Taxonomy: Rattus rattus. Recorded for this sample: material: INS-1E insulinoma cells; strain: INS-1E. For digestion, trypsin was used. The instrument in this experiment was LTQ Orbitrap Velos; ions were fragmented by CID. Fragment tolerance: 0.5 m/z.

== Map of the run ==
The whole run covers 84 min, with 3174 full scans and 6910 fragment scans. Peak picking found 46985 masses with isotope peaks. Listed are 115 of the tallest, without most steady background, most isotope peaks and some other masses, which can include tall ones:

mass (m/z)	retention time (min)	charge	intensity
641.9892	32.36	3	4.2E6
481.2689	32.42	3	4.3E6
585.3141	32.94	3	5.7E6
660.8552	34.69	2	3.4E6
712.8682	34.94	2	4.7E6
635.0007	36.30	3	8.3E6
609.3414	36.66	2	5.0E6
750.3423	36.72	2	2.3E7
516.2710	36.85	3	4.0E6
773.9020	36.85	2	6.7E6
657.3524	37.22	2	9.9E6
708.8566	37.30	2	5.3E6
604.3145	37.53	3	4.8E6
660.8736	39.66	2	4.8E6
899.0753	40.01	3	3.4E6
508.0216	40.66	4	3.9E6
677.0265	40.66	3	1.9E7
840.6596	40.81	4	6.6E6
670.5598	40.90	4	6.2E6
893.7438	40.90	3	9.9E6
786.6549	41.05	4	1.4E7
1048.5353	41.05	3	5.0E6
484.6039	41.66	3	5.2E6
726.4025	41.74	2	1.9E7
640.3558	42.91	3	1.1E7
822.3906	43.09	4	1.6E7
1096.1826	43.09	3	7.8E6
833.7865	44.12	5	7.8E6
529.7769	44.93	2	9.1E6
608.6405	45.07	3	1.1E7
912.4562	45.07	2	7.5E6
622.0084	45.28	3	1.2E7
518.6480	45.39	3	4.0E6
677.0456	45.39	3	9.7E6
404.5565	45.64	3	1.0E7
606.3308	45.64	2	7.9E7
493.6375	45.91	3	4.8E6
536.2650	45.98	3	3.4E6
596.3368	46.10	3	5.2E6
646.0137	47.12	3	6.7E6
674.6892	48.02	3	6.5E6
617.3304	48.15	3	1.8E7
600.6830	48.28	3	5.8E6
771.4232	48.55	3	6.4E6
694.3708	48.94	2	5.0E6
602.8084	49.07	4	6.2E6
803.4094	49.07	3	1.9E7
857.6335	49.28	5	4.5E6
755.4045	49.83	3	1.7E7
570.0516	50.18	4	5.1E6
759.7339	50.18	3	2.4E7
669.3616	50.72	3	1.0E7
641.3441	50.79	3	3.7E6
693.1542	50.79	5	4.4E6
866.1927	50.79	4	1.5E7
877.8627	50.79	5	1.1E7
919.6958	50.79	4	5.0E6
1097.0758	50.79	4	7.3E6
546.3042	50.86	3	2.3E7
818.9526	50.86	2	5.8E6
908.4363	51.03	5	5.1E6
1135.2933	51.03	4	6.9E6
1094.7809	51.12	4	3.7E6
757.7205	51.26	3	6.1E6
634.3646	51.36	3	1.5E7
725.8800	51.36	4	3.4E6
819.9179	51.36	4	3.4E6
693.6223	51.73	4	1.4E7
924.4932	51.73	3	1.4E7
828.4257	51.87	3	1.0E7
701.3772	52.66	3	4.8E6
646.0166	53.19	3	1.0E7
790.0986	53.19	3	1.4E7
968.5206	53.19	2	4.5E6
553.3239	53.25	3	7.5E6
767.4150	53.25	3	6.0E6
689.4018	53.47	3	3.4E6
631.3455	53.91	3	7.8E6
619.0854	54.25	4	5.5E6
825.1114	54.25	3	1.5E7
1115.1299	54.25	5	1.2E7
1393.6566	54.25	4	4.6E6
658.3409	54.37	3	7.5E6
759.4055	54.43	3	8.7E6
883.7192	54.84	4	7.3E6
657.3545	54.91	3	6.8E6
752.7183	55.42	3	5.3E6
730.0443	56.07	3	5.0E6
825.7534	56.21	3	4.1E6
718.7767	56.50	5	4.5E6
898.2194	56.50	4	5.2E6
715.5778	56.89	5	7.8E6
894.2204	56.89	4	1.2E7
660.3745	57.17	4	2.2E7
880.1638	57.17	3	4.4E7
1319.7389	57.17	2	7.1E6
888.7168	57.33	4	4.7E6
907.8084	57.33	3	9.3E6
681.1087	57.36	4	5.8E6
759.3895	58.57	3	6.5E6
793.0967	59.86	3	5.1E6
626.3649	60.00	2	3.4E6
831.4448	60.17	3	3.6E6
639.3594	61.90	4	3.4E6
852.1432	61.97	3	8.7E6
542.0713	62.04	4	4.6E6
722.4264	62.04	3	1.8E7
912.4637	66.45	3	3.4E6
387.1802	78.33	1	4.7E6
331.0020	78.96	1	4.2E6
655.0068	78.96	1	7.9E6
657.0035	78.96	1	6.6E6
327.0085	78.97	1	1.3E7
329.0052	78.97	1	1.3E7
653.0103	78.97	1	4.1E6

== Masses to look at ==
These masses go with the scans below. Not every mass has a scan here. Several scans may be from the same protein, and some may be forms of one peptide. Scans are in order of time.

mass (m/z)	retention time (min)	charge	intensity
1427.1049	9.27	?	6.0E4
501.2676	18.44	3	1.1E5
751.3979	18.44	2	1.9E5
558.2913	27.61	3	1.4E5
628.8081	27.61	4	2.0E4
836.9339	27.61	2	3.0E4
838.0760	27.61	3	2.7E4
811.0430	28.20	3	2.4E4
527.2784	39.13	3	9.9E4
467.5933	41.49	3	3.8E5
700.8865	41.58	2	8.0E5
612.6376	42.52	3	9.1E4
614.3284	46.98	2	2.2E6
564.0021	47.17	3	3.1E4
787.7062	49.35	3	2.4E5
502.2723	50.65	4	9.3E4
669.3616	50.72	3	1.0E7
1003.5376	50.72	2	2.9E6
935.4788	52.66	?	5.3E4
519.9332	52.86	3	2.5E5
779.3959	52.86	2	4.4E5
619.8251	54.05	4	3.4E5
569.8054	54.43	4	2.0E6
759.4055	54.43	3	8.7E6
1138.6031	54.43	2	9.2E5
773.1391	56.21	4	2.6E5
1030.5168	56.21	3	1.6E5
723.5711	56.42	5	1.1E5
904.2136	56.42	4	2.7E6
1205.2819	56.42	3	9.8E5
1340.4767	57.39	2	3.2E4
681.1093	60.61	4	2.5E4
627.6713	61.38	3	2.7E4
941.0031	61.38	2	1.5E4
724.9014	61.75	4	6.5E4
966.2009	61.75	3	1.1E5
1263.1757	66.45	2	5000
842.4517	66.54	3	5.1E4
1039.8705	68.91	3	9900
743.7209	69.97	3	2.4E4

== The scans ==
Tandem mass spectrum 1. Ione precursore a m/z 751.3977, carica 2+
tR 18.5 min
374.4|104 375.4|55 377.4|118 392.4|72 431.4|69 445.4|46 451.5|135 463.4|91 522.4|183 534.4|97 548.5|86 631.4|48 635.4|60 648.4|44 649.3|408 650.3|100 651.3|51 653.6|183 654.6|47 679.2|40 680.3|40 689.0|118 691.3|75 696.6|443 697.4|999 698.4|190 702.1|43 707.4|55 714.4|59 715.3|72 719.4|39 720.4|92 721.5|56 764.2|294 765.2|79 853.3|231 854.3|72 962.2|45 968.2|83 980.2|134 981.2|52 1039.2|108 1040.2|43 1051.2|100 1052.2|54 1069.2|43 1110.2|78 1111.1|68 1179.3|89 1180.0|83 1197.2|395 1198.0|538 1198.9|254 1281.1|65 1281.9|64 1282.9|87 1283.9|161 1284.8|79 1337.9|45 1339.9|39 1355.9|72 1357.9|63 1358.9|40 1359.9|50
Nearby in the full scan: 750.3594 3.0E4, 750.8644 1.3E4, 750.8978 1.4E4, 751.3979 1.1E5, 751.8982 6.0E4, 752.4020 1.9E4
Matches:
1. (itraq8)-SAADDSEAK(itraq8) | 99%
Source protein: Nucleoprotein TPR (Tpr, F1MA98, Rattus norvegicus)
Assigned peaks:
- 451.5: y(1)
- 522.4: y(2)
- 853.3: y(5)
- 968.2: y(6)
- 1039.2: y(7)
- 463.4: b(2)
- 534.4: b(3)
- 649.3: b(4)
- 764.2: b(5)
- 980.2: b(7)
- 1051.2: b(8)
- 720.4: y(4)-18
- 631.4: b(4)-18
- 962.2: b(7)-18
- 650.3: b(4) isotope
- 721.5: y(4)-18 isotope
- 765.2: b(5) isotope
- 854.3: y(5) isotope
- 981.2: b(7) isotope
- 1040.2: y(7) isotope
- 1052.2: b(8) isotope

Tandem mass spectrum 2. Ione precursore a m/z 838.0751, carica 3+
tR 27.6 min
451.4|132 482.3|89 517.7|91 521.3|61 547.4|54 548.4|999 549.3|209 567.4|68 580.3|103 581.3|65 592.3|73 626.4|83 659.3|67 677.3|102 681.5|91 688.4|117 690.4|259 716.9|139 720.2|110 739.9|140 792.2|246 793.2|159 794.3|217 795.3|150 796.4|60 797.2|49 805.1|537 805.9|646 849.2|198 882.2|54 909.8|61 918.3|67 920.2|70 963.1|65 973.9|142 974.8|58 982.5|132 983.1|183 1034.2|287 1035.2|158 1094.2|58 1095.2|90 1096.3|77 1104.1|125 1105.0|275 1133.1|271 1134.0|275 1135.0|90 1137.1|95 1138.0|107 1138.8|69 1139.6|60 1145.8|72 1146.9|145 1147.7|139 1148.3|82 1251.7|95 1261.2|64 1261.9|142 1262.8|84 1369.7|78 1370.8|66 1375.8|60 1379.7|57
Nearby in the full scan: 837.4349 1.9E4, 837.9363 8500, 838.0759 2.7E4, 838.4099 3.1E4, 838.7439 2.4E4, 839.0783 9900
Matches:
1. (itraq8)-SEAGAEGGAVQNGC(cam)QDEPK(itraq8) | 99%
Source protein: Adenylate cyclase type 9 (Adcy9, M0R5U4, Rattus norvegicus)
Assigned peaks:
- 451.4: y(1)
- 548.4: y(2)
- 677.3: y(3)
- 792.2: y(4)
- 920.2: y(5)
- 626.4: y(8)^2
- 1379.7: y(9)
- 690.4: y(9)^2
- 739.9: y(10)^2
- 521.3: b(2)
- 592.3: b(3)
- 720.2: b(5)
- 849.2: b(6)
- 517.7: b(9)^2
- 567.4: b(10)^2
- 688.4: b(12)^2
- 716.9: b(13)^2
- 918.3: b(16)^2
- 983.1: b(17)^2
- 659.3: y(3)-18
- 681.5: y(9)-18^2
- 973.9: b(17)-18^2
- 549.3: y(2) isotope
- 793.2: y(4) isotope

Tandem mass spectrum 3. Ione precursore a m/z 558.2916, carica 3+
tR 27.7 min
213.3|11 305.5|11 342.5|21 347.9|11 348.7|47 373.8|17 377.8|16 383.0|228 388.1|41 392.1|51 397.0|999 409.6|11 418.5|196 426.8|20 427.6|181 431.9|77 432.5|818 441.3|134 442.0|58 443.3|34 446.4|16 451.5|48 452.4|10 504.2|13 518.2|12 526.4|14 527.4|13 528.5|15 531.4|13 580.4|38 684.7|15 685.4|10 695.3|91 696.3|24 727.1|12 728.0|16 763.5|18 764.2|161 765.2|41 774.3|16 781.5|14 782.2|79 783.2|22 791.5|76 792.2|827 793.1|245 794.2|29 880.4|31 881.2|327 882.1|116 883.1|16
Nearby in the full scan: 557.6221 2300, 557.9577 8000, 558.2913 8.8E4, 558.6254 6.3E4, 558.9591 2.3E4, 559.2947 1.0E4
Matches:
1. (itraq8)-GADM(ox)SVPDEK(itraq8) | 99%
Source protein: Ankyrin repeat and FYVE domain containing 1 (Ankfy1, A0A8I5Y6Q8, Rattus norvegicus)
Assigned peaks:
- 451.5: y(1)
- 580.4: y(2)
- 792.2: y(4)
- 397.0: y(4)^2
- 782.2: b(5)
- 881.2: b(6)
- 441.3: b(6)^2
- 764.2: b(5)-18
- 383.0: b(5)-18^2 or b(5)-17^2
- 695.3: y(3) or b(4)
- 452.4: y(1) isotope
- 765.2: b(5)-18 isotope
- 783.2: b(5) isotope
- 793.1: y(4) isotope
- 882.1: b(6) isotope

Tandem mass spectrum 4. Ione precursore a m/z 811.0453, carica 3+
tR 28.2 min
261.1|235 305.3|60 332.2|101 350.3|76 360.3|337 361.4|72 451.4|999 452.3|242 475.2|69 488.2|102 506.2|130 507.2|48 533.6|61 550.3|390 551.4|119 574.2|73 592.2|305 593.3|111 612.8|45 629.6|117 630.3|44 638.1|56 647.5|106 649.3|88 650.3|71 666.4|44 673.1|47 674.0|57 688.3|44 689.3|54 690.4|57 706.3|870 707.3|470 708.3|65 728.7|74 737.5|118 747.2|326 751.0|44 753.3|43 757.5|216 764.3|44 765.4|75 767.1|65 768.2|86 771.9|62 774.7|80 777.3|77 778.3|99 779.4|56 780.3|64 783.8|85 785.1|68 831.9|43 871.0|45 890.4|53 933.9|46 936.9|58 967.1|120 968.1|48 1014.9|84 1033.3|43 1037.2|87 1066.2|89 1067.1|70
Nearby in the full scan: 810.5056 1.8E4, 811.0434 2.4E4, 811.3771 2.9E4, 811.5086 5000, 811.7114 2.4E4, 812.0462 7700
Matches:
1. (itraq8)-EVM(ox)ESAVGTSSGSGQSEESPR | 90%
Source protein: F-box protein 28 (Fbxo28, F7EV56, Rattus norvegicus)
Assigned peaks:
- 1033.3: y(10)
- 768.2: y(16)^2
- 967.1: b(6)
- 1066.2: b(7)
- 1037.2: b(18)^2
- 968.1: b(6) isotope
- 1067.1: b(7) isotope

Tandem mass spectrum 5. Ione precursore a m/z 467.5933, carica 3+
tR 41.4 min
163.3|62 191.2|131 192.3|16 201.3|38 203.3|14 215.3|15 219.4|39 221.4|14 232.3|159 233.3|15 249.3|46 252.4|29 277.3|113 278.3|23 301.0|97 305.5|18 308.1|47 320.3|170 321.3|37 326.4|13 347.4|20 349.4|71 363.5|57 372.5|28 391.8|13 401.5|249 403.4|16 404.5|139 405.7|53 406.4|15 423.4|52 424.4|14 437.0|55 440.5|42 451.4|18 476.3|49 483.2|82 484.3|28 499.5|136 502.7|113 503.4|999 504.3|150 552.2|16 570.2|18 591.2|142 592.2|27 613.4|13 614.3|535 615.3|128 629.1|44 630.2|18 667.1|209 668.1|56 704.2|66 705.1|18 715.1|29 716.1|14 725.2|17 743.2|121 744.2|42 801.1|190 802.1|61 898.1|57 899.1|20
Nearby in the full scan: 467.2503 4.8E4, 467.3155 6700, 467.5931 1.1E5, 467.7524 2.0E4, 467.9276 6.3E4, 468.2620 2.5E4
Matches:
1. (itraq8)-VVPPLDEDGR | 99%
Source protein: Cyclin-dependent kinase 2 (Cdk2, Q63699, Rattus norvegicus)
Assigned peaks:
- 232.3: y(2)
- 476.3: y(4)
- 591.2: y(5)
- 704.2: y(6)
- 801.1: y(7)
- 401.5: y(7)^2
- 499.5: y(9)^2
- 404.5: b(1)
- 503.4: b(2)
- 614.3: b(9)^2
- 504.3: b(2) isotope
- 592.2: y(5) isotope
- 705.1: y(6) isotope
- 802.1: y(7) isotope

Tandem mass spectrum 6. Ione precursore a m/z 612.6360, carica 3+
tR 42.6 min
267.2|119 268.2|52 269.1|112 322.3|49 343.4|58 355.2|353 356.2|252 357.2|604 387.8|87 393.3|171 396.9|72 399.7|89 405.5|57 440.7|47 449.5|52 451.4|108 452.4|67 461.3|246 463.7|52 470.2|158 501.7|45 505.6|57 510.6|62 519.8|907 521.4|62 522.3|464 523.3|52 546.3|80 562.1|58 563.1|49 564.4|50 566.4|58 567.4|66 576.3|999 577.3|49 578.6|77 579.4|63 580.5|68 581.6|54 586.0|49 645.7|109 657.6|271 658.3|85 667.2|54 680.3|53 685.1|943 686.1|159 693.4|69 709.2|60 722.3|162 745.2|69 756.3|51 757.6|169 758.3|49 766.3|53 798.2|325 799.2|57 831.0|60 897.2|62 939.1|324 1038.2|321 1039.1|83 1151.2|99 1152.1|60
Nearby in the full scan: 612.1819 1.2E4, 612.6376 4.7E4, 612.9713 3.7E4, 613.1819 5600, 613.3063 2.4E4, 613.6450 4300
Matches:
1. (itraq8)-TDSTTEVIYEAM(ox)R | 99%
Source protein: DCC-interacting protein 13-beta (Appl2, B4F779, Rattus norvegicus)
Assigned peaks:
- 393.3: y(3)
- 522.3: y(4)
- 685.1: y(5)
- 798.2: y(6)
- 399.7: y(6)^2
- 897.2: y(7)
- 564.4: y(9)^2
- 658.3: y(11)^2
- 709.2: b(4)
- 355.2: b(4)^2
- 939.1: b(6)
- 470.2: b(6)^2
- 1038.2: b(7)
- 519.8: b(7)^2
- 1151.2: b(8)
- 576.3: b(8)^2
- 657.6: b(9)^2
- 722.3: b(10)^2
- 757.6: b(11)^2
- 667.2: y(5)-18
- 461.3: b(6)-18^2
- 523.3: y(4) isotope
- 686.1: y(5) isotope
- 799.2: y(6) isotope
- 1039.1: b(7) isotope
- 1152.1: b(8) isotope

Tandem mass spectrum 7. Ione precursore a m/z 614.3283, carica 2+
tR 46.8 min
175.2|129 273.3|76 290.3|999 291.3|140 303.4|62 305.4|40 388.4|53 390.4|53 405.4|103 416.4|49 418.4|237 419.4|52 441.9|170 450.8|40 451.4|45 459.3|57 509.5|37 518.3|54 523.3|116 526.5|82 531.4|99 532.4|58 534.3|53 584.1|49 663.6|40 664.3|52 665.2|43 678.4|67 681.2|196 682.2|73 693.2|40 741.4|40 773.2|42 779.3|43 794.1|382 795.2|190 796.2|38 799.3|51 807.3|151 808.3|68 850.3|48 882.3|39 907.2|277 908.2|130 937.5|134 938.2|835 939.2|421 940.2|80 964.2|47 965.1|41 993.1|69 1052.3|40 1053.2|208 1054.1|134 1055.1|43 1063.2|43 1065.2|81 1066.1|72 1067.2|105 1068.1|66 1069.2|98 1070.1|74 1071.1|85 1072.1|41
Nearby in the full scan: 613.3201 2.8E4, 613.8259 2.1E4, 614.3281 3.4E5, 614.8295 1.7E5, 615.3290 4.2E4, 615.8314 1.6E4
Matches: none found

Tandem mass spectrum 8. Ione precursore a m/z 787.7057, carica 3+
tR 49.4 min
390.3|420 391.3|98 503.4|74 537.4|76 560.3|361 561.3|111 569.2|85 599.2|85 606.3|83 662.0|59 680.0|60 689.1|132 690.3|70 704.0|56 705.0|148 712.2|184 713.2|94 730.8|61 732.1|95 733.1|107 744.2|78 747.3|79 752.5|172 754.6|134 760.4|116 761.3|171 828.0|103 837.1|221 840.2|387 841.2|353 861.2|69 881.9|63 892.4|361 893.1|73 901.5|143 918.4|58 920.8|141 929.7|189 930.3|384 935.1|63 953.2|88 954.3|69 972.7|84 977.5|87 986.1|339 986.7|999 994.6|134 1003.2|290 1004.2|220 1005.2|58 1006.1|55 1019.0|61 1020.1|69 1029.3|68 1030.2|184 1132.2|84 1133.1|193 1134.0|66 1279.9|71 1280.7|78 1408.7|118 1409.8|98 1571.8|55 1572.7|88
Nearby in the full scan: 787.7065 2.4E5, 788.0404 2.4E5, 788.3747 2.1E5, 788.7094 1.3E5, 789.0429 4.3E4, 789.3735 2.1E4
Matches:
1. (ac)-AEISRIQYEM(ox)EYTEGISQR | 99%
Source protein: Mitochondrial fission factor (Mff, A0A0G2K2M2, Rattus norvegicus)
Assigned peaks:
- 390.3: y(3)
- 560.3: y(5)
- 689.1: y(6)
- 953.2: y(8)
- 680.0: y(11)^2
- 761.3: y(12)^2
- 881.9: y(14)^2
- 599.2: b(5)
- 712.2: b(6)
- 840.2: b(7)
- 1132.2: b(9)
- 1408.7: b(11)
- 705.0: b(11)^2
- 837.1: b(13)^2
- 901.5: b(14)^2
- 930.3: b(15)^2
- 986.7: b(16)^2
- 1030.2: b(17)^2
- 606.3: y(10)-18^2
- 828.0: b(13)-18^2
- 892.4: b(14)-18^2
- 920.8: b(15)-18^2
- 977.5: b(16)-18^2
- 1003.2: b(8) or y(16)^2
- 391.3: y(3) isotope
- 561.3: y(5) isotope
- 690.3: y(6) isotope
- 713.2: b(6) isotope
- 1409.8: b(11) isotope

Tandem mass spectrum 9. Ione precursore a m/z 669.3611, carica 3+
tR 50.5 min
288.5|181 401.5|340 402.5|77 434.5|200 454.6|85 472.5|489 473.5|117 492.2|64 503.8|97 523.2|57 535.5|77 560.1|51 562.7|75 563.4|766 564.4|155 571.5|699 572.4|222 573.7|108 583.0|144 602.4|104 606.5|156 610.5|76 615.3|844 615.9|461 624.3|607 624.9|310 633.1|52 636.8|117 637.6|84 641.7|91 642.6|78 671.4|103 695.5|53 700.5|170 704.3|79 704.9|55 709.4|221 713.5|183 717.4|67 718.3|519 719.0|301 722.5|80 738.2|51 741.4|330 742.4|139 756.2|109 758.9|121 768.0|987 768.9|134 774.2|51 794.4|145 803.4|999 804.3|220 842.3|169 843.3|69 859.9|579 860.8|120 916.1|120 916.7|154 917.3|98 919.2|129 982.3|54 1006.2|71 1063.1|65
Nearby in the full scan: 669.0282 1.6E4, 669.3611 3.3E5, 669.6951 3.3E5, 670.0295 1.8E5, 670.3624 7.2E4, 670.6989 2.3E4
Matches:
1. (itraq8)-EEPGSDSGTTAVVALIR | 99%
Source protein: Protein phosphatase 1G (Ppm1g, F1LNI5, Rattus norvegicus)
Assigned peaks:
- 288.5: y(2)
- 401.5: y(3)
- 571.5: y(5)
- 741.4: y(7)
- 722.5: y(15)^2
- 434.5: b(1)
- 563.4: b(2)
- 717.4: b(4)
- 583.0: b(9)^2
- 718.3: b(12)^2
- 768.0: b(13)^2
- 803.4: b(14)^2
- 859.9: b(15)^2
- 916.7: b(16)^2
- 523.2: b(8)-18^2
- 709.4: b(12)-18^2
- 758.9: b(13)-18^2
- 472.5: y(4) or y(9)^2
- 402.5: y(3) isotope
- 564.4: b(2) isotope
- 572.4: y(5) isotope
- 742.4: y(7) isotope

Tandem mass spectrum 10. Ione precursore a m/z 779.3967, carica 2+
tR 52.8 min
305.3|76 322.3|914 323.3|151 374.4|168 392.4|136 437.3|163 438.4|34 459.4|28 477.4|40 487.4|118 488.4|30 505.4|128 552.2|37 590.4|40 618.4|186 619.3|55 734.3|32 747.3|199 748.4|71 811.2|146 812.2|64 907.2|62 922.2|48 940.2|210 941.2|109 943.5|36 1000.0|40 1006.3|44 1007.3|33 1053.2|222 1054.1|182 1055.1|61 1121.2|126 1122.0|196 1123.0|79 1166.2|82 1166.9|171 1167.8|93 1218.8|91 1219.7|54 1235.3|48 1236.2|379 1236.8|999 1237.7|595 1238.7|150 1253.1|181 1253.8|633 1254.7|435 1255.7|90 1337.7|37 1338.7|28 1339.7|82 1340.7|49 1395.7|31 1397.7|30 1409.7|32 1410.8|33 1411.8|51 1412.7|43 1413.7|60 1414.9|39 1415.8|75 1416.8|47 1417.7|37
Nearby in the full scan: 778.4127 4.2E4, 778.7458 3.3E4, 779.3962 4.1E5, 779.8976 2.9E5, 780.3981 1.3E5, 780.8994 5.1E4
Matches:
1. (itraq8)-SIIEC(cam)VDDFR | 99%
Source protein: SEC23-interacting protein (Sec23ip, A6IA18, Rattus norvegicus)
Assigned peaks:
- 322.3: y(2)
- 437.3: y(3)
- 552.2: y(4)
- 811.2: y(6)
- 940.2: y(7)
- 1053.2: y(8)
- 392.4: b(1)
- 505.4: b(2)
- 618.4: b(3)
- 747.3: b(4)
- 1236.8: b(8)
- 305.3: y(2)-17
- 487.4: b(2)-18
- 1218.8: b(8)-18
- 477.4: a(2)
- 590.4: a(3)
- 438.4: y(3) isotope
- 488.4: b(2)-18 isotope
- 619.3: b(3) isotope
- 748.4: b(4) isotope
- 812.2: y(6) isotope
- 941.2: y(7) isotope
- 1054.1: y(8) isotope
- 1219.7: b(8)-18 isotope
- 1237.7: b(8) isotope

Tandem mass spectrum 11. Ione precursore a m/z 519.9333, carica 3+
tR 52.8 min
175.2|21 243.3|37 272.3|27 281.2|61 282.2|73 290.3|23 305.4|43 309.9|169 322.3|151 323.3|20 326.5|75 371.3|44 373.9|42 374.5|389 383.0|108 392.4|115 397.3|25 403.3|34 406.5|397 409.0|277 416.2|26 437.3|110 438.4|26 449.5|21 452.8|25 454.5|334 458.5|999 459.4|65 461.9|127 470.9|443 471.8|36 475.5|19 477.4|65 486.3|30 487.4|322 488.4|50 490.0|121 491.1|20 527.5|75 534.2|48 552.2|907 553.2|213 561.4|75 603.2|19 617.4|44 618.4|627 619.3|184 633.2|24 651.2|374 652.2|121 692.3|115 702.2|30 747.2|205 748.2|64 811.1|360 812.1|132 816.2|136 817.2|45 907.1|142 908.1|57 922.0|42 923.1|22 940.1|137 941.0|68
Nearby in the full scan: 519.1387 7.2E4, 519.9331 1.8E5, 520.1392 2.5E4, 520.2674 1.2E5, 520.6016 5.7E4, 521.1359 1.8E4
Same neutral mass as scan 10, in a different charge state and at about the same time. Shared peaks include that scan's b(1), b(3), b(4), y(3), y(4), y(6) and y(7).
Matches:
1. (itraq8)-SIIEC(cam)VDDFR | 99%
Source protein: SEC23-interacting protein (Sec23ip, A6IA18, Rattus norvegicus)
Assigned peaks:
- 175.2: y(1)
- 437.3: y(3)
- 552.2: y(4)
- 651.2: y(5)
- 811.1: y(6)
- 406.5: y(6)^2
- 940.1: y(7)
- 470.9: y(7)^2
- 392.4: b(1)
- 618.4: b(3)
- 747.2: b(4)
- 454.5: b(5)^2
- 561.4: b(7)^2
- 692.3: b(9)^2
- 534.2: y(4)-18
- 438.4: y(3) isotope
- 553.2: y(4) isotope
- 619.3: b(3) isotope
- 652.2: y(5) isotope
- 748.2: b(4) isotope
- 812.1: y(6) isotope
- 941.0: y(7) isotope

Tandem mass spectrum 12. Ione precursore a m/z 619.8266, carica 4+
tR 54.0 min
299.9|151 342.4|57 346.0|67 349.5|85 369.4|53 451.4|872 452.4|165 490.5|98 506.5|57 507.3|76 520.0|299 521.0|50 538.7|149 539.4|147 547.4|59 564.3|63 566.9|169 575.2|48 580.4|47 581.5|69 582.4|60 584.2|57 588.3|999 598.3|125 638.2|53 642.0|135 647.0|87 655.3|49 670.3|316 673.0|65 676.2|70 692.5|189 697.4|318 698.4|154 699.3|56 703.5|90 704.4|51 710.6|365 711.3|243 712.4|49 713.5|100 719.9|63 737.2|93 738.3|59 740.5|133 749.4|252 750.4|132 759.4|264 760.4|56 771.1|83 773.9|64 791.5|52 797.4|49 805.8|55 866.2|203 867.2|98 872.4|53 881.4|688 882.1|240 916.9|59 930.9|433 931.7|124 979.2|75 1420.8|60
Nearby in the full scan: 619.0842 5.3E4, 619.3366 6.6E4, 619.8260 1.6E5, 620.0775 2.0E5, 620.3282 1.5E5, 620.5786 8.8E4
Matches:
1. (itraq8)-FEGVELNTDEPPM(ox)VFK(itraq8) | 99%
Source protein: Ubiquitin carboxyl-terminal hydrolase (Usp14, Q5U2N2, Rattus norvegicus)
Assigned peaks:
- 451.4: y(1)
- 598.3: y(2)
- 299.9: y(2)^2
- 697.4: y(3)
- 349.5: y(3)^2
- 520.0: y(6)^2
- 584.2: y(7)^2
- 642.0: y(8)^2
- 692.5: y(9)^2
- 749.4: y(10)^2
- 805.8: y(11)^2
- 638.2: b(3)
- 737.2: b(4)
- 866.2: b(5)
- 490.5: b(6)^2
- 655.3: b(9)^2
- 719.9: b(10)^2
- 580.4: y(2)-18
- 740.5: y(10)-18^2
- 759.4: b(11)-18^2
- 881.4: b(13)-18^2
- 930.9: b(14)-18^2
- 452.4: y(1) isotope
- 698.4: y(3) isotope
- 867.2: b(5) isotope

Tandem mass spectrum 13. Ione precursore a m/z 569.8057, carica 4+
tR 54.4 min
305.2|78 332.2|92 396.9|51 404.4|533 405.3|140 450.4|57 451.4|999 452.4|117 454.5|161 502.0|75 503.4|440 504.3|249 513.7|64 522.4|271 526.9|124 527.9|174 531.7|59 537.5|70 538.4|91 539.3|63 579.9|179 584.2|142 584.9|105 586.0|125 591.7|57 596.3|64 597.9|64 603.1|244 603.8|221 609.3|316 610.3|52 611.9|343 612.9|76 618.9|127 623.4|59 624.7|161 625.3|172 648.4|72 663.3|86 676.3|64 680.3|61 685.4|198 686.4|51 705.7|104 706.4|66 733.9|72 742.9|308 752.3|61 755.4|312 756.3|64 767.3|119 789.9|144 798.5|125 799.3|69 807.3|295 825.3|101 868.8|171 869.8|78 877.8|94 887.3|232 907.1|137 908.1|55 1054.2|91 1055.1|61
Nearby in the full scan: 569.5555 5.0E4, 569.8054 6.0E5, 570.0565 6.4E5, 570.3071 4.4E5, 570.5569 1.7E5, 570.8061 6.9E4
Matches:
1. (itraq8)-VVC(cam)EDFLQDVSASAK(itraq8) | 99%
Source protein: Poly [ADP-ribose] polymerase 1 (Parp1, P27008, Rattus norvegicus)
Assigned peaks:
- 451.4: y(1)
- 522.4: y(2)
- 609.3: y(3)
- 305.2: y(3)^2
- 680.3: y(4)
- 767.3: y(5)
- 611.9: y(9)^2
- 685.4: y(10)^2
- 742.9: y(11)^2
- 807.3: y(12)^2
- 887.3: y(13)^2
- 404.4: b(1)
- 503.4: b(2)
- 584.2: b(7)^2
- 648.4: b(8)^2
- 755.4: b(10)^2
- 877.8: b(13)^2
- 789.9: b(11)-18^2
- 405.3: b(1) isotope
- 452.4: y(1) isotope
- 610.3: y(3) isotope

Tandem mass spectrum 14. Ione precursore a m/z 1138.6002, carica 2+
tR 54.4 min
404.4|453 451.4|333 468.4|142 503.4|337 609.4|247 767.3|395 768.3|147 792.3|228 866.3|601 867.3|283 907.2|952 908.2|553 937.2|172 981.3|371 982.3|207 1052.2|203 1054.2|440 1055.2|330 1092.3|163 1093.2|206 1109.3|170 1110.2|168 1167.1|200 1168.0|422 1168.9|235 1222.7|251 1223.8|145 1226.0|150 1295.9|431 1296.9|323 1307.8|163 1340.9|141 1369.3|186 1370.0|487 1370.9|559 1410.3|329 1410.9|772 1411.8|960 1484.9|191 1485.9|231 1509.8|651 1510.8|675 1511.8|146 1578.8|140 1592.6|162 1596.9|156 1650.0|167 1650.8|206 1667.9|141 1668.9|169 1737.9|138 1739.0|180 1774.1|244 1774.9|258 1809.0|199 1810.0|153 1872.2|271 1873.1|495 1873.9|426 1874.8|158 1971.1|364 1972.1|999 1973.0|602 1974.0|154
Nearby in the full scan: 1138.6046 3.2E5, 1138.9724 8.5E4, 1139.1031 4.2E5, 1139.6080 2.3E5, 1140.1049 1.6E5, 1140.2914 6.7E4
Same neutral mass as scan 13, at another charge and at about the same time. Shared peaks include scan 13's b(1), b(2), y(1), y(3) and y(5).
Matches:
1. (itraq8)-VVC(cam)EDFLQDVSASAK(itraq8) | 99%
Source protein: Poly [ADP-ribose] polymerase 1 (Parp1, P27008, Rattus norvegicus)
Assigned peaks:
- 451.4: y(1)
- 609.4: y(3)
- 767.3: y(5)
- 866.3: y(6)
- 981.3: y(7)
- 1222.7: y(9)
- 1370.0: y(10)
- 1484.9: y(11)
- 1774.1: y(13)
- 1873.1: y(14)
- 937.2: y(14)^2
- 404.4: b(1)
- 503.4: b(2)
- 792.3: b(4)
- 907.2: b(5)
- 1295.9: b(8)
- 1410.9: b(9)
- 1509.8: b(10)
- 1596.9: b(11)
- 1667.9: b(12)
- 1578.8: b(11)-18
- 1650.0: b(12)-18
- 1650.8: b(12)-17
- 1737.9: b(13)-17
- 1809.0: b(14)-17
- 768.3: y(5) isotope
- 867.3: y(6) isotope
- 908.2: b(5) isotope
- 982.3: y(7) isotope
- 1223.8: y(9) isotope
- 1296.9: b(8) isotope
- 1510.8: b(10) isotope
- 1668.9: b(12) isotope
- 1739.0: b(13)-17 isotope
- 1774.9: y(13) isotope
- 1810.0: b(14)-17 isotope
- 1873.9: y(14) isotope

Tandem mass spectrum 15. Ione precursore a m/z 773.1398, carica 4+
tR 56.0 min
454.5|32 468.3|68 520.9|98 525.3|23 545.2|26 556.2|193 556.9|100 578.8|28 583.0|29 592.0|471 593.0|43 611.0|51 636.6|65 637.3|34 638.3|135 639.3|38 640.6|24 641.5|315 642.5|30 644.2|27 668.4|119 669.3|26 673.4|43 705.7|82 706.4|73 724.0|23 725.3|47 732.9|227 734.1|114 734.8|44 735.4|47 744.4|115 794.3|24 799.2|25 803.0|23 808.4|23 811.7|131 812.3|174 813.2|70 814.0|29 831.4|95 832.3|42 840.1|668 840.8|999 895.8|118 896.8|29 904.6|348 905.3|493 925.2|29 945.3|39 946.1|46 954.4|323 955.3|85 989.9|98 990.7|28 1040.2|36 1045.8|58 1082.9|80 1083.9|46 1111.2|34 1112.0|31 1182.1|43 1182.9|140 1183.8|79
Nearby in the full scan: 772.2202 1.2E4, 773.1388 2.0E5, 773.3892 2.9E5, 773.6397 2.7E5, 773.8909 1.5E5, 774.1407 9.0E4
Matches:
1. (itraq8)-YGISSLDAAVEGASEDM(ox)SVVDAASLRR | 99%
Source protein: Mitochondrial fission factor (Mff, A0A0G2K2M2, Rattus norvegicus)
Assigned peaks:
- 673.4: y(6)
- 668.4: y(12)^2
- 732.9: y(13)^2
- 811.7: y(15)^2
- 840.8: y(16)^2
- 905.3: y(17)^2
- 954.4: y(18)^2
- 989.9: y(19)^2
- 1082.9: y(21)^2
- 468.3: b(1)
- 525.3: b(2)
- 638.3: b(3)
- 725.3: b(4)
- 520.9: b(7)^2
- 556.2: b(8)^2
- 592.0: b(9)^2
- 641.5: b(10)^2
- 831.4: y(16)-18^2
- 895.8: y(17)-18^2
- 1182.9: y(23)^2 or b(9)
- 639.3: b(3) isotope

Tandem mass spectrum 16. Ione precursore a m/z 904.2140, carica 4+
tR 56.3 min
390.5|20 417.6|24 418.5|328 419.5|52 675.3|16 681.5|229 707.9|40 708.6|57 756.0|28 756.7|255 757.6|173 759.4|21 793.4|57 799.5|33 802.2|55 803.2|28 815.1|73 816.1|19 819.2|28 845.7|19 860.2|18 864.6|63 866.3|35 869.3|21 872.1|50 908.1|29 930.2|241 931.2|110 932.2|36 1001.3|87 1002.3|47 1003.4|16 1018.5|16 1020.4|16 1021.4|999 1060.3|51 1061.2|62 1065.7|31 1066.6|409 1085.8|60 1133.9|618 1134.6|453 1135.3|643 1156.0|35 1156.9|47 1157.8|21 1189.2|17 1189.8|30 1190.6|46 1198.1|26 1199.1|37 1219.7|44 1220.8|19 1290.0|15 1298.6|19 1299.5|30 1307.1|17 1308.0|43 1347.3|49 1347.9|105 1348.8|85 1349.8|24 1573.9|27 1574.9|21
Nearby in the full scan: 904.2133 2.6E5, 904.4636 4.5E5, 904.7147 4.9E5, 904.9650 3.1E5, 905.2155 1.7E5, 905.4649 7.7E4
Matches:
1. (itraq8)-IPEDEIW(diox)QPEPESVDVPARPITNTFLER | 90%
Source protein: Amine oxidase [flavin-containing] B (Maob, P19643, Rattus norvegicus)
Assigned peaks:
- 707.9: y(12)^2
- 815.1: y(14)^2
- 864.6: y(15)^2
- 908.1: y(16)^2
- 1021.4: y(18)^2
- 681.5: y(18)^3
- 1085.8: y(19)^2
- 1133.9: y(20)^2
- 756.7: y(20)^3
- 1198.1: y(21)^2
- 1066.6: y(27)^3
- 418.5: b(1)
- 759.4: b(4)
- 1001.3: b(6)
- 1219.7: b(7)
- 1347.9: b(8)
- 1573.9: b(10)
- 419.5: b(1) isotope
- 1002.3: b(6) isotope
- 1220.8: b(7) isotope
- 1348.8: b(8) isotope
- 1574.9: b(10) isotope

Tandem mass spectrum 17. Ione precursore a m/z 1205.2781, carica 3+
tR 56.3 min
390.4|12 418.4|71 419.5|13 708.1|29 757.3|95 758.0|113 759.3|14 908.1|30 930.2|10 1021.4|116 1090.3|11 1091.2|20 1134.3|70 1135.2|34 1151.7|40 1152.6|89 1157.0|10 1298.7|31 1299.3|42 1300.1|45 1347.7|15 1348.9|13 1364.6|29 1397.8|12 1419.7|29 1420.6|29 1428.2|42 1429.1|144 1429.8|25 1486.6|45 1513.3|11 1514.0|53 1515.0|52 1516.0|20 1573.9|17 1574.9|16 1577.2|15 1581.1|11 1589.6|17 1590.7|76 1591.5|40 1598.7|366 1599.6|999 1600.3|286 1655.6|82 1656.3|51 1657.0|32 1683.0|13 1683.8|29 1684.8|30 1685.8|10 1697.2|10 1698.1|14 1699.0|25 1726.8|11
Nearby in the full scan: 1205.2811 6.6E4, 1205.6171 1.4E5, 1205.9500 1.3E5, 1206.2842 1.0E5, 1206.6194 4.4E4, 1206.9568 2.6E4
Matches:
1. (itraq8)-IPEDEIW(diox)QPEPESVDVPARPITNTFLER | 35%
Source protein: Amine oxidase [flavin-containing] B (Maob, P19643, Rattus norvegicus), if the peptide is right
Assigned peaks:
- 708.1: y(12)^2
- 1514.0: y(13)
- 757.3: y(13)^2
- 908.1: y(16)^2
- 1021.4: y(18)^2
- 1134.3: y(20)^2
- 1428.2: y(24)^2
- 1598.7: y(27)^2
- 418.4: b(1)
- 1599.6: b(25)^2
- 1655.6: b(26)^2
- 419.5: b(1) isotope
- 1515.0: y(13) isotope

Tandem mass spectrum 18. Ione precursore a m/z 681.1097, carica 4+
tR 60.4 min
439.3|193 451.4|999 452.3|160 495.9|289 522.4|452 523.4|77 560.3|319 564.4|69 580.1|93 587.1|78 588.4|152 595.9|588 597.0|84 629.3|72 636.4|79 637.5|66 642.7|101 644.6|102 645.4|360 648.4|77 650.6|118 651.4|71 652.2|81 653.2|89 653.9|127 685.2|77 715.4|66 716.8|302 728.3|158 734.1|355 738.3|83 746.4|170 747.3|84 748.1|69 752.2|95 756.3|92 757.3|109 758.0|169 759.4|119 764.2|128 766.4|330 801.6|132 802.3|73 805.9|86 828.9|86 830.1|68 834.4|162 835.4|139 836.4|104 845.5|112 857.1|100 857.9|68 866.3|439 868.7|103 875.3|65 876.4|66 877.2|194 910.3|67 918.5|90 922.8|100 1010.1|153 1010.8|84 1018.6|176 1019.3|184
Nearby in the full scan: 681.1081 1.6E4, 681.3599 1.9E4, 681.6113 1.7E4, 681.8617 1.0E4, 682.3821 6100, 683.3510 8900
Matches:
1. (itraq8)-TTEQLIEAVNNGDFEAYAK(itraq8) | 99%
Source protein: calcium/calmodulin-dependent protein kinase (Camk2b, A0A8I5ZX82, Rattus norvegicus)
Assigned peaks:
- 451.4: y(1)
- 522.4: y(2)
- 685.2: y(3)
- 756.3: y(4)
- 716.8: y(10)^2
- 766.4: y(11)^2
- 866.3: y(13)^2
- 922.8: y(14)^2
- 764.2: b(4)
- 877.2: b(5)
- 560.3: b(7)^2
- 595.9: b(8)^2
- 645.4: b(9)^2
- 759.4: b(11)^2
- 845.5: b(13)^2
- 738.3: y(4)-18
- 746.4: b(4)-18
- 1010.1: b(16)-18^2
- 452.3: y(1) isotope
- 523.4: y(2) isotope
- 747.3: b(4)-18 isotope

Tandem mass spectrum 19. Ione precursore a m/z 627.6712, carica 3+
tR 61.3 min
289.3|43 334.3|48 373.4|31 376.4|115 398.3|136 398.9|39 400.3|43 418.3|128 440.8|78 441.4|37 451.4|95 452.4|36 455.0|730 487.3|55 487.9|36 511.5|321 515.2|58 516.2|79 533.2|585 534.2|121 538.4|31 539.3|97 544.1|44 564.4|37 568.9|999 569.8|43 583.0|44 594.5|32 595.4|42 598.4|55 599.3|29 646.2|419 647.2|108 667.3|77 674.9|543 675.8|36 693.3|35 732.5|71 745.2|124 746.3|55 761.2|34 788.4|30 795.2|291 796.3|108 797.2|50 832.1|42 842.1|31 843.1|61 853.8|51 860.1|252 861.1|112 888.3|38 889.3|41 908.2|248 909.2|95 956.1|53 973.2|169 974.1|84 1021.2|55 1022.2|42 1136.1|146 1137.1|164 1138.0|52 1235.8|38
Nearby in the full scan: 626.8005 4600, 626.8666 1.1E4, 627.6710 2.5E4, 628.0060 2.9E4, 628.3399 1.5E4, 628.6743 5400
Matches:
1. (itraq8)-AYQQILDVLDENR | 99%
Source protein: Mitochondrial fission factor (Mff, A0A0G2K2M2, Rattus norvegicus)
Assigned peaks:
- 418.3: y(3)
- 533.2: y(4)
- 646.2: y(5)
- 745.2: y(6)
- 860.1: y(7)
- 973.2: y(8)
- 487.3: y(8)^2
- 539.3: b(2)
- 667.3: b(3)
- 795.2: b(4)
- 398.3: b(4)^2
- 908.2: b(5)
- 455.0: b(5)^2
- 511.5: b(6)^2
- 568.9: b(7)^2
- 674.9: b(9)^2
- 732.5: b(10)^2
- 853.8: b(12)^2
- 534.2: y(4) isotope
- 647.2: y(5) isotope
- 746.3: y(6) isotope
- 796.3: b(4) isotope
- 861.1: y(7) isotope
- 909.2: b(5) isotope
- 974.1: y(8) isotope

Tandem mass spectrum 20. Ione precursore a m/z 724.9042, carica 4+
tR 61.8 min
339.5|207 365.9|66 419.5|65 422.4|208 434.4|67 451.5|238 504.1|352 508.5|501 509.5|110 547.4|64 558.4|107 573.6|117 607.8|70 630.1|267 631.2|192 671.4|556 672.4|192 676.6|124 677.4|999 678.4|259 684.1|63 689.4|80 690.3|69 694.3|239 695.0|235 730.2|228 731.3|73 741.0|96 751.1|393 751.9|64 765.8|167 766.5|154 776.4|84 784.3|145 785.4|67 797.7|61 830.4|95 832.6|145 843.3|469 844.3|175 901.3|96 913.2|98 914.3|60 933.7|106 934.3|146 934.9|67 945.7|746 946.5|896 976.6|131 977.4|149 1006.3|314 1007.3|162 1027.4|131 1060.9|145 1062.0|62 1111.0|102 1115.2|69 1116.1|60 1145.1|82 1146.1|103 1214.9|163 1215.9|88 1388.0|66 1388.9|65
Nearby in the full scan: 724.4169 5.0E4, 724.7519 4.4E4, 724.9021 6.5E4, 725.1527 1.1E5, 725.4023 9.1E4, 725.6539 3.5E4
Matches:
1. (itraq8)-NPDVLYPSLNIGSFDLAVPEK(itraq8) | 95%
Source protein: Alpha-1,3/1,6-mannosyltransferase ALG2 (Alg2, A6KJG8, Rattus norvegicus)
Assigned peaks:
- 677.4: y(3)
- 776.4: y(4)
- 684.1: y(10)^2
- 797.7: y(12)^2
- 946.5: y(15)^2
- 1027.4: y(16)^2
- 730.2: b(4)
- 843.3: b(5)
- 1006.3: b(6)
- 765.8: b(11)^2
- 1060.9: b(17)^2
- 1111.0: b(18)^2
- 830.4: y(5)-17
- 678.4: y(3) isotope
- 844.3: b(5) isotope
- 1007.3: b(6) isotope

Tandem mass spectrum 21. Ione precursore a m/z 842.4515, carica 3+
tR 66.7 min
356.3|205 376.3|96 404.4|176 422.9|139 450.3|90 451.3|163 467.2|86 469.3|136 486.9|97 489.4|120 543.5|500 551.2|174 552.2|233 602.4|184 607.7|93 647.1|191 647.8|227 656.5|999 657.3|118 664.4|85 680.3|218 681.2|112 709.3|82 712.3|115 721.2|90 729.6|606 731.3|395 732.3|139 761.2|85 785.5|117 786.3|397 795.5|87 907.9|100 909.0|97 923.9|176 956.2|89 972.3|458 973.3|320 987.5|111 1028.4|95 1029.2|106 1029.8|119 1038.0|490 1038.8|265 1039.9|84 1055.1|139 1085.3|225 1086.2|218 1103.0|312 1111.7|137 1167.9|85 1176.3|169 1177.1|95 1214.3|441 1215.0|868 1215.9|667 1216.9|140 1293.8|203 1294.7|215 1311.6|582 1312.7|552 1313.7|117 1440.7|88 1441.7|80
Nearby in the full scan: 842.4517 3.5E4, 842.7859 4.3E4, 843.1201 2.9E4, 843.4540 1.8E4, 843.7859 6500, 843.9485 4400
Matches:
1. (itraq8)-ALLELQLEPEELYQTFQ(deam)R | 95%
Source protein: Elongation factor 2 (Eef2, P05197, Rattus norvegicus)
Assigned peaks:
- 451.3: y(3)
- 552.2: y(4)
- 680.3: y(5)
- 956.2: y(7)
- 1085.3: y(8)
- 1214.3: y(9)
- 607.7: y(9)^2
- 489.4: b(2)
- 602.4: b(3)
- 731.3: b(4)
- 972.3: b(6)
- 1440.7: b(10)
- 785.5: b(11)^2
- 987.5: b(14)^2
- 1038.0: b(15)^2
- 1111.7: b(16)^2
- 1176.3: b(17)^2
- 543.5: y(8)^2 or b(7)^2
- 656.5: b(9)^2 or y(10)^2
- 721.2: b(10)^2 or y(11)^2
- 1311.6: b(9) or y(10)
- 681.2: y(5) isotope
- 732.3: b(4) isotope
- 973.3: b(6) isotope
- 1441.7: b(10) isotope

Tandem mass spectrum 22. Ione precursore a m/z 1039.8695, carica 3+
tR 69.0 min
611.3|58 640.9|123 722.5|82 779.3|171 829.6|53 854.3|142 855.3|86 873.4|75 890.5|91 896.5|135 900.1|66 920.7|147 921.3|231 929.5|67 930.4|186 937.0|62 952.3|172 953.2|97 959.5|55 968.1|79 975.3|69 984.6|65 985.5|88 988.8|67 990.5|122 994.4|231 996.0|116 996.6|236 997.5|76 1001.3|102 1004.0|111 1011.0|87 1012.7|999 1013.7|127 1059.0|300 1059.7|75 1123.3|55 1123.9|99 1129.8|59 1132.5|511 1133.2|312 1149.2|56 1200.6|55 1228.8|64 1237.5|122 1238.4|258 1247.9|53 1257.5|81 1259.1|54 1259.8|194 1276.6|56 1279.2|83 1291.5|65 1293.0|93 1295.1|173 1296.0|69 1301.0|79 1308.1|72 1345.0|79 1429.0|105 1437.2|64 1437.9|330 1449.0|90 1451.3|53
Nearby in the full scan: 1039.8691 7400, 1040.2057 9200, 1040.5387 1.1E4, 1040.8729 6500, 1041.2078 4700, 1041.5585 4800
Matches:
1. (itraq8)-TLRDIETFYNTSIEEM(ox)PLNVADLI | 99%
Source protein: RNA helicase (Eif4a1, F7F7A6, Rattus norvegicus)
Assigned peaks:
- 854.3: y(8)
- 1001.3: y(9)
- 1133.2: b(7)
- 640.9: b(8)^2
- 722.5: b(9)^2
- 779.3: b(10)^2
- 873.4: b(12)^2
- 930.4: b(13)^2
- 994.4: b(14)^2
- 1059.0: b(15)^2
- 1132.5: b(16)^2
- 1237.5: b(18)^2
- 1295.1: b(19)^2
- 1437.2: b(22)^2
- 985.5: b(14)-18^2
- 855.3: y(8) isotope

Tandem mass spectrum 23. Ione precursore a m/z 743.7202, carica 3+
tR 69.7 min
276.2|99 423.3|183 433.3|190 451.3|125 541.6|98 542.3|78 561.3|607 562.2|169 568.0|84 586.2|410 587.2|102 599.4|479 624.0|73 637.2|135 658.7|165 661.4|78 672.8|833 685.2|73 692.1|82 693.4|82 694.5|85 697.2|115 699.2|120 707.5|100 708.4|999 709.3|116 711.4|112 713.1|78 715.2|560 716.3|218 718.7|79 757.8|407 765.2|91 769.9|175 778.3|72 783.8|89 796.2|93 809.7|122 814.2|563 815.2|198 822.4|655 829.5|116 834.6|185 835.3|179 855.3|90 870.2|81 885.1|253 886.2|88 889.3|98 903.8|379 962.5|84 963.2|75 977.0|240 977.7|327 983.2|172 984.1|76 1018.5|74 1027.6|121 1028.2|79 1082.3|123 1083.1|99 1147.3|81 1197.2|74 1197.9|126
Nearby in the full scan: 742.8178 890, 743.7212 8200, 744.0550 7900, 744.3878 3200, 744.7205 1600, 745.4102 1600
Matches:
1. (itraq8)-QQPPDLVDFAVEYFTR | 99%
Source protein: cAMP-dependent protein kinase type II-alpha regulatory subunit (Prkar2a, P12368, Rattus norvegicus)
Assigned peaks:
- 276.2: y(2)
- 423.3: y(3)
- 586.2: y(4)
- 715.2: y(5)
- 814.2: y(6)
- 624.0: y(10)^2
- 835.3: y(14)^2
- 433.3: b(1)
- 561.3: b(2)
- 599.4: b(8)^2
- 672.8: b(9)^2
- 708.4: b(10)^2
- 757.8: b(11)^2
- 822.4: b(12)^2
- 903.8: b(13)^2
- 977.7: b(14)^2
- 1028.2: b(15)^2
- 697.2: y(5)-18
- 562.2: b(2) isotope
- 587.2: y(4) isotope
- 716.3: y(5) isotope
- 815.2: y(6) isotope

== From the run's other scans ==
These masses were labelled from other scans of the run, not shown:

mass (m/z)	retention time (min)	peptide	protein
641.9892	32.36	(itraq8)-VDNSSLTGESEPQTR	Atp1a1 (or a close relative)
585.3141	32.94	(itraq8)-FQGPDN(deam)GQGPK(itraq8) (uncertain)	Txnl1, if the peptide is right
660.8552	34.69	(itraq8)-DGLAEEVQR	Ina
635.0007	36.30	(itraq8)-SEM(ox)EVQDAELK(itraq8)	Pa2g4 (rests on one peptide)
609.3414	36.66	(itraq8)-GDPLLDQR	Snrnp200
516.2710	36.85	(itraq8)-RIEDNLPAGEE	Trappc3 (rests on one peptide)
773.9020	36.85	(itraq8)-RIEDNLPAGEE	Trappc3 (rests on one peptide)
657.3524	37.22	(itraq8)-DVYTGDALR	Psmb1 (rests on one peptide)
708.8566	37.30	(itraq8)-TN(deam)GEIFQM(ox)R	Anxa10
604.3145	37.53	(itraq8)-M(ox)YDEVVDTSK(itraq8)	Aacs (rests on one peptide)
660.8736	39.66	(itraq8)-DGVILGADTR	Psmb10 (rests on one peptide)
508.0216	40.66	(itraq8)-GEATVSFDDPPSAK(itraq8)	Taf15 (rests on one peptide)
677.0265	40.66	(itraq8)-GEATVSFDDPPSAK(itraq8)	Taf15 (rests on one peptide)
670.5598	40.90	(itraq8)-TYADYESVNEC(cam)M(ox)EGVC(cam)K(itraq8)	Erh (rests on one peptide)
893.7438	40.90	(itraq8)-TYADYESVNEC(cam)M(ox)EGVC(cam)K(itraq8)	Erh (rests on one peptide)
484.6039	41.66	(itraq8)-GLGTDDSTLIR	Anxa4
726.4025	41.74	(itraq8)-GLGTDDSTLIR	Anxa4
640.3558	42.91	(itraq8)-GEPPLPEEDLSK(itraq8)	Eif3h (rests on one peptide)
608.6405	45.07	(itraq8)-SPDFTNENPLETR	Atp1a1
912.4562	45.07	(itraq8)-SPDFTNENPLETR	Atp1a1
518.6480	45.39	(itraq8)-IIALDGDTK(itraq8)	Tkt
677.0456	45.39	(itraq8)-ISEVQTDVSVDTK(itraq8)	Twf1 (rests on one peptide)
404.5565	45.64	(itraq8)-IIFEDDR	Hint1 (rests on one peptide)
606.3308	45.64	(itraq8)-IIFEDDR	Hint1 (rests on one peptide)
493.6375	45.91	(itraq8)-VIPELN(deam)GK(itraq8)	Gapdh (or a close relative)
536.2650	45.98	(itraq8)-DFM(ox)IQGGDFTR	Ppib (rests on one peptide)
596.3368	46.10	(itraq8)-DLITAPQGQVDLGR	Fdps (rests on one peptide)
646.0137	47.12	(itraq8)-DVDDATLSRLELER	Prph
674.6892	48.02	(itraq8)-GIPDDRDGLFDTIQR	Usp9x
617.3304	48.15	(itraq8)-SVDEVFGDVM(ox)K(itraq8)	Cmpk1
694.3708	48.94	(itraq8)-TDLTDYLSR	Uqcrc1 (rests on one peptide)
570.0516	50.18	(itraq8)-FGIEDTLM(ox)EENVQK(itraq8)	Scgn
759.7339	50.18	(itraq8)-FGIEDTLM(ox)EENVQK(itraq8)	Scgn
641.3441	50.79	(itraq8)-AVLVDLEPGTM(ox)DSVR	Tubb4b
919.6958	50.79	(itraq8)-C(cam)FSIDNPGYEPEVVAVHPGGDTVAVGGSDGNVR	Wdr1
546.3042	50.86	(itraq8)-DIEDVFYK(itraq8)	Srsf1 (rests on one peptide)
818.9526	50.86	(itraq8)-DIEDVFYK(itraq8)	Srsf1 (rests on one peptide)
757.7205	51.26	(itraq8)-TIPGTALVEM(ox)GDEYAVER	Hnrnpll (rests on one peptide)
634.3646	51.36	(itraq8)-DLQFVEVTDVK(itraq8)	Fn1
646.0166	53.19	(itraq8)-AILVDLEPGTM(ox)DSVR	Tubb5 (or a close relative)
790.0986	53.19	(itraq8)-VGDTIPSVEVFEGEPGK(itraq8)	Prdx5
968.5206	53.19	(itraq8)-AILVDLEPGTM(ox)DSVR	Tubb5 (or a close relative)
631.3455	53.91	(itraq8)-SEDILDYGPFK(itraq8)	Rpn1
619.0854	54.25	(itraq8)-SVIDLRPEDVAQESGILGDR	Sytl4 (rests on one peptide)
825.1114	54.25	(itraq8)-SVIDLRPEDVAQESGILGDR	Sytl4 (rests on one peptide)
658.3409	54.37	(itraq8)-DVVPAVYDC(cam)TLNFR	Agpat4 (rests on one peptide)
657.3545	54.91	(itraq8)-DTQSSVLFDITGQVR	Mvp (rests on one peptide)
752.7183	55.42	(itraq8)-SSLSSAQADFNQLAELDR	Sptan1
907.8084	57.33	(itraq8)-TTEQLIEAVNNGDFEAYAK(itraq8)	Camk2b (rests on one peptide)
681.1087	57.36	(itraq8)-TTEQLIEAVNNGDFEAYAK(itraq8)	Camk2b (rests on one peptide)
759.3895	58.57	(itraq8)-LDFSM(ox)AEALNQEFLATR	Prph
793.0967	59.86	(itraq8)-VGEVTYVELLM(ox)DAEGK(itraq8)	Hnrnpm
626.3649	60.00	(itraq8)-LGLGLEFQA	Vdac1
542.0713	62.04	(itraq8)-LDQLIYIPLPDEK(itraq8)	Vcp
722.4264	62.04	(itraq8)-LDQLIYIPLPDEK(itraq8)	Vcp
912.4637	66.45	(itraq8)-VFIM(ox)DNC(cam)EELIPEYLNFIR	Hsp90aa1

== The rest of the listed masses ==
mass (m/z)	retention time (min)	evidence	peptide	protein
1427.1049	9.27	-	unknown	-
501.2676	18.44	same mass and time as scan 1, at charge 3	(itraq8)-SAADDSEAK(itraq8)	Tpr
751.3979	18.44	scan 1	(itraq8)-SAADDSEAK(itraq8)	Tpr
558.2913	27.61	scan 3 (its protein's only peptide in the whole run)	(itraq8)-GADM(ox)SVPDEK(itraq8)	Ankfy1 (rests on one peptide)
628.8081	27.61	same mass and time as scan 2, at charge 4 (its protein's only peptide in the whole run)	(itraq8)-SEAGAEGGAVQNGC(cam)QDEPK(itraq8)	Adcy9 (rests on one peptide)
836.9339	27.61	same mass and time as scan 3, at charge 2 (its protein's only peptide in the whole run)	(itraq8)-GADM(ox)SVPDEK(itraq8)	Ankfy1 (rests on one peptide)
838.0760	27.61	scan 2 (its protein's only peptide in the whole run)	(itraq8)-SEAGAEGGAVQNGC(cam)QDEPK(itraq8)	Adcy9 (rests on one peptide)
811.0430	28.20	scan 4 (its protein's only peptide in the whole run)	(itraq8)-EVM(ox)ESAVGTSSGSGQSEESPR	Fbxo28 (rests on one peptide)
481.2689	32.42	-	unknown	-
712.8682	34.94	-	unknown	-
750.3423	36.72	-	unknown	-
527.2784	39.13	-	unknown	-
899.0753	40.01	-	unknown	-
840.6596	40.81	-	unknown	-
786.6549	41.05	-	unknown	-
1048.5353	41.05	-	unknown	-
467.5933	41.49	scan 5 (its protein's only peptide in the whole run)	(itraq8)-VVPPLDEDGR	Cdk2 (rests on one peptide)
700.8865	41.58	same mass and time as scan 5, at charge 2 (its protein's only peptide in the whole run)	(itraq8)-VVPPLDEDGR	Cdk2 (rests on one peptide)
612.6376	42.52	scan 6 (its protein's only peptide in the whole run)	(itraq8)-TDSTTEVIYEAM(ox)R	Appl2 (rests on one peptide)
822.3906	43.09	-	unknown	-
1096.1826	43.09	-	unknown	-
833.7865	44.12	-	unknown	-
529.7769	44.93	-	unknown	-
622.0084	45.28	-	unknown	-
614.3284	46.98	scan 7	unknown	-
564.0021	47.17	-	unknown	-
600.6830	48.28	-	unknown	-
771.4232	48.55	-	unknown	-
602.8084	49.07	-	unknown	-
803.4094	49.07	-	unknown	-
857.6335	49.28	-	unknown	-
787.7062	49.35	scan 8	(ac)-AEISRIQYEM(ox)EYTEGISQR	Mff
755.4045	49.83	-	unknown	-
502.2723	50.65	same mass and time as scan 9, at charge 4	(itraq8)-EEPGSDSGTTAVVALIR	Ppm1g
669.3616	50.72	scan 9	(itraq8)-EEPGSDSGTTAVVALIR	Ppm1g
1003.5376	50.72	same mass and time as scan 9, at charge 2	(itraq8)-EEPGSDSGTTAVVALIR	Ppm1g
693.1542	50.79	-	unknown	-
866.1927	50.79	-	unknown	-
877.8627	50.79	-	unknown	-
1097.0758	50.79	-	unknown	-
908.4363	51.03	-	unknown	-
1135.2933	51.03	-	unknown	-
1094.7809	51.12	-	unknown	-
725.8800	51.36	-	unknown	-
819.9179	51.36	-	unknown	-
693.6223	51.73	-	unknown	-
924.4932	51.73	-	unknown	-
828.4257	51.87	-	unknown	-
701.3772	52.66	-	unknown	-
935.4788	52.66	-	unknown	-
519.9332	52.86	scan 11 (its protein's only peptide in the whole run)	(itraq8)-SIIEC(cam)VDDFR	Sec23ip (rests on one peptide)
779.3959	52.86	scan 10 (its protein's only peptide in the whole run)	(itraq8)-SIIEC(cam)VDDFR	Sec23ip (rests on one peptide)
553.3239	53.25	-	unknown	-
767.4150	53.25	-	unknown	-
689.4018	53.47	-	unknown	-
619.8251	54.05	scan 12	(itraq8)-FEGVELNTDEPPM(ox)VFK(itraq8)	Usp14
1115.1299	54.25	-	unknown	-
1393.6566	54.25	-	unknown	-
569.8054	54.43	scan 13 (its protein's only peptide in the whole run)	(itraq8)-VVC(cam)EDFLQDVSASAK(itraq8)	Parp1 (rests on one peptide)
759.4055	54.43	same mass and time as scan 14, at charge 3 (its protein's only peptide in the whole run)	(itraq8)-VVC(cam)EDFLQDVSASAK(itraq8)	Parp1 (rests on one peptide)
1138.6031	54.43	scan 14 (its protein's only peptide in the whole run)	(itraq8)-VVC(cam)EDFLQDVSASAK(itraq8)	Parp1 (rests on one peptide)
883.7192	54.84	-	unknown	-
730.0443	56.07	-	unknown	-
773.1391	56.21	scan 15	(itraq8)-YGISSLDAAVEGASEDM(ox)SVVDAASLRR	Mff
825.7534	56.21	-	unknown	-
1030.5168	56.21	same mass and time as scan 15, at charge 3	(itraq8)-YGISSLDAAVEGASEDM(ox)SVVDAASLRR	Mff
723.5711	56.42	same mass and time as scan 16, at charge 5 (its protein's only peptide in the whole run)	(itraq8)-IPEDEIW(diox)QPEPESVDVPARPITNTFLER	Maob (rests on one peptide)
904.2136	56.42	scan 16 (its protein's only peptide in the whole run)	(itraq8)-IPEDEIW(diox)QPEPESVDVPARPITNTFLER	Maob (rests on one peptide)
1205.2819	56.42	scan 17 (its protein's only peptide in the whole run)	(itraq8)-IPEDEIW(diox)QPEPESVDVPARPITNTFLER (only a guess)	Maob, if the peptide is right (rests on one peptide)
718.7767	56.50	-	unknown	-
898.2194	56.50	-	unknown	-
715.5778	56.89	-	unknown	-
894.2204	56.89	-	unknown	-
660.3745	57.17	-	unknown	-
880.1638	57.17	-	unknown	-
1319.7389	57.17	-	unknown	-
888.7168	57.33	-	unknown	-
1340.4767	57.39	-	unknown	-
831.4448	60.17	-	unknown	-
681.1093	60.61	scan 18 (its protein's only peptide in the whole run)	(itraq8)-TTEQLIEAVNNGDFEAYAK(itraq8)	Camk2b (rests on one peptide)
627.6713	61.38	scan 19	(itraq8)-AYQQILDVLDENR	Mff
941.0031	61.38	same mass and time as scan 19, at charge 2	(itraq8)-AYQQILDVLDENR	Mff
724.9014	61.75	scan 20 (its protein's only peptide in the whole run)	(itraq8)-NPDVLYPSLNIGSFDLAVPEK(itraq8)	Alg2 (rests on one peptide)
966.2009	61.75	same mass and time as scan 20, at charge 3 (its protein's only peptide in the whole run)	(itraq8)-NPDVLYPSLNIGSFDLAVPEK(itraq8)	Alg2 (rests on one peptide)
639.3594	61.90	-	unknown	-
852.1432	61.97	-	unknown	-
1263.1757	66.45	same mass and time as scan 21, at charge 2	(itraq8)-ALLELQLEPEELYQTFQ(deam)R	Eef2
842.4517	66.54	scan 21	(itraq8)-ALLELQLEPEELYQTFQ(deam)R	Eef2
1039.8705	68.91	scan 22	(itraq8)-TLRDIETFYNTSIEEM(ox)PLNVADLI	Eif4a1
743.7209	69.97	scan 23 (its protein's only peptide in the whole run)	(itraq8)-QQPPDLVDFAVEYFTR	Prkar2a (rests on one peptide)
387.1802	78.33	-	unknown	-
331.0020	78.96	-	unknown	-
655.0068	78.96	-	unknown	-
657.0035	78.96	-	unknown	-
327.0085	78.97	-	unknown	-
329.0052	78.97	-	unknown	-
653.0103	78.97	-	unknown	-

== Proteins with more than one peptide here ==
- Scans 8, 15 and 19: 3 peptides of Mitochondrial fission factor (Mff, A0A0G2K2M2, Rattus norvegicus). These scans cover residues 28-46, 238-250 and 283-309 of its 353 residues.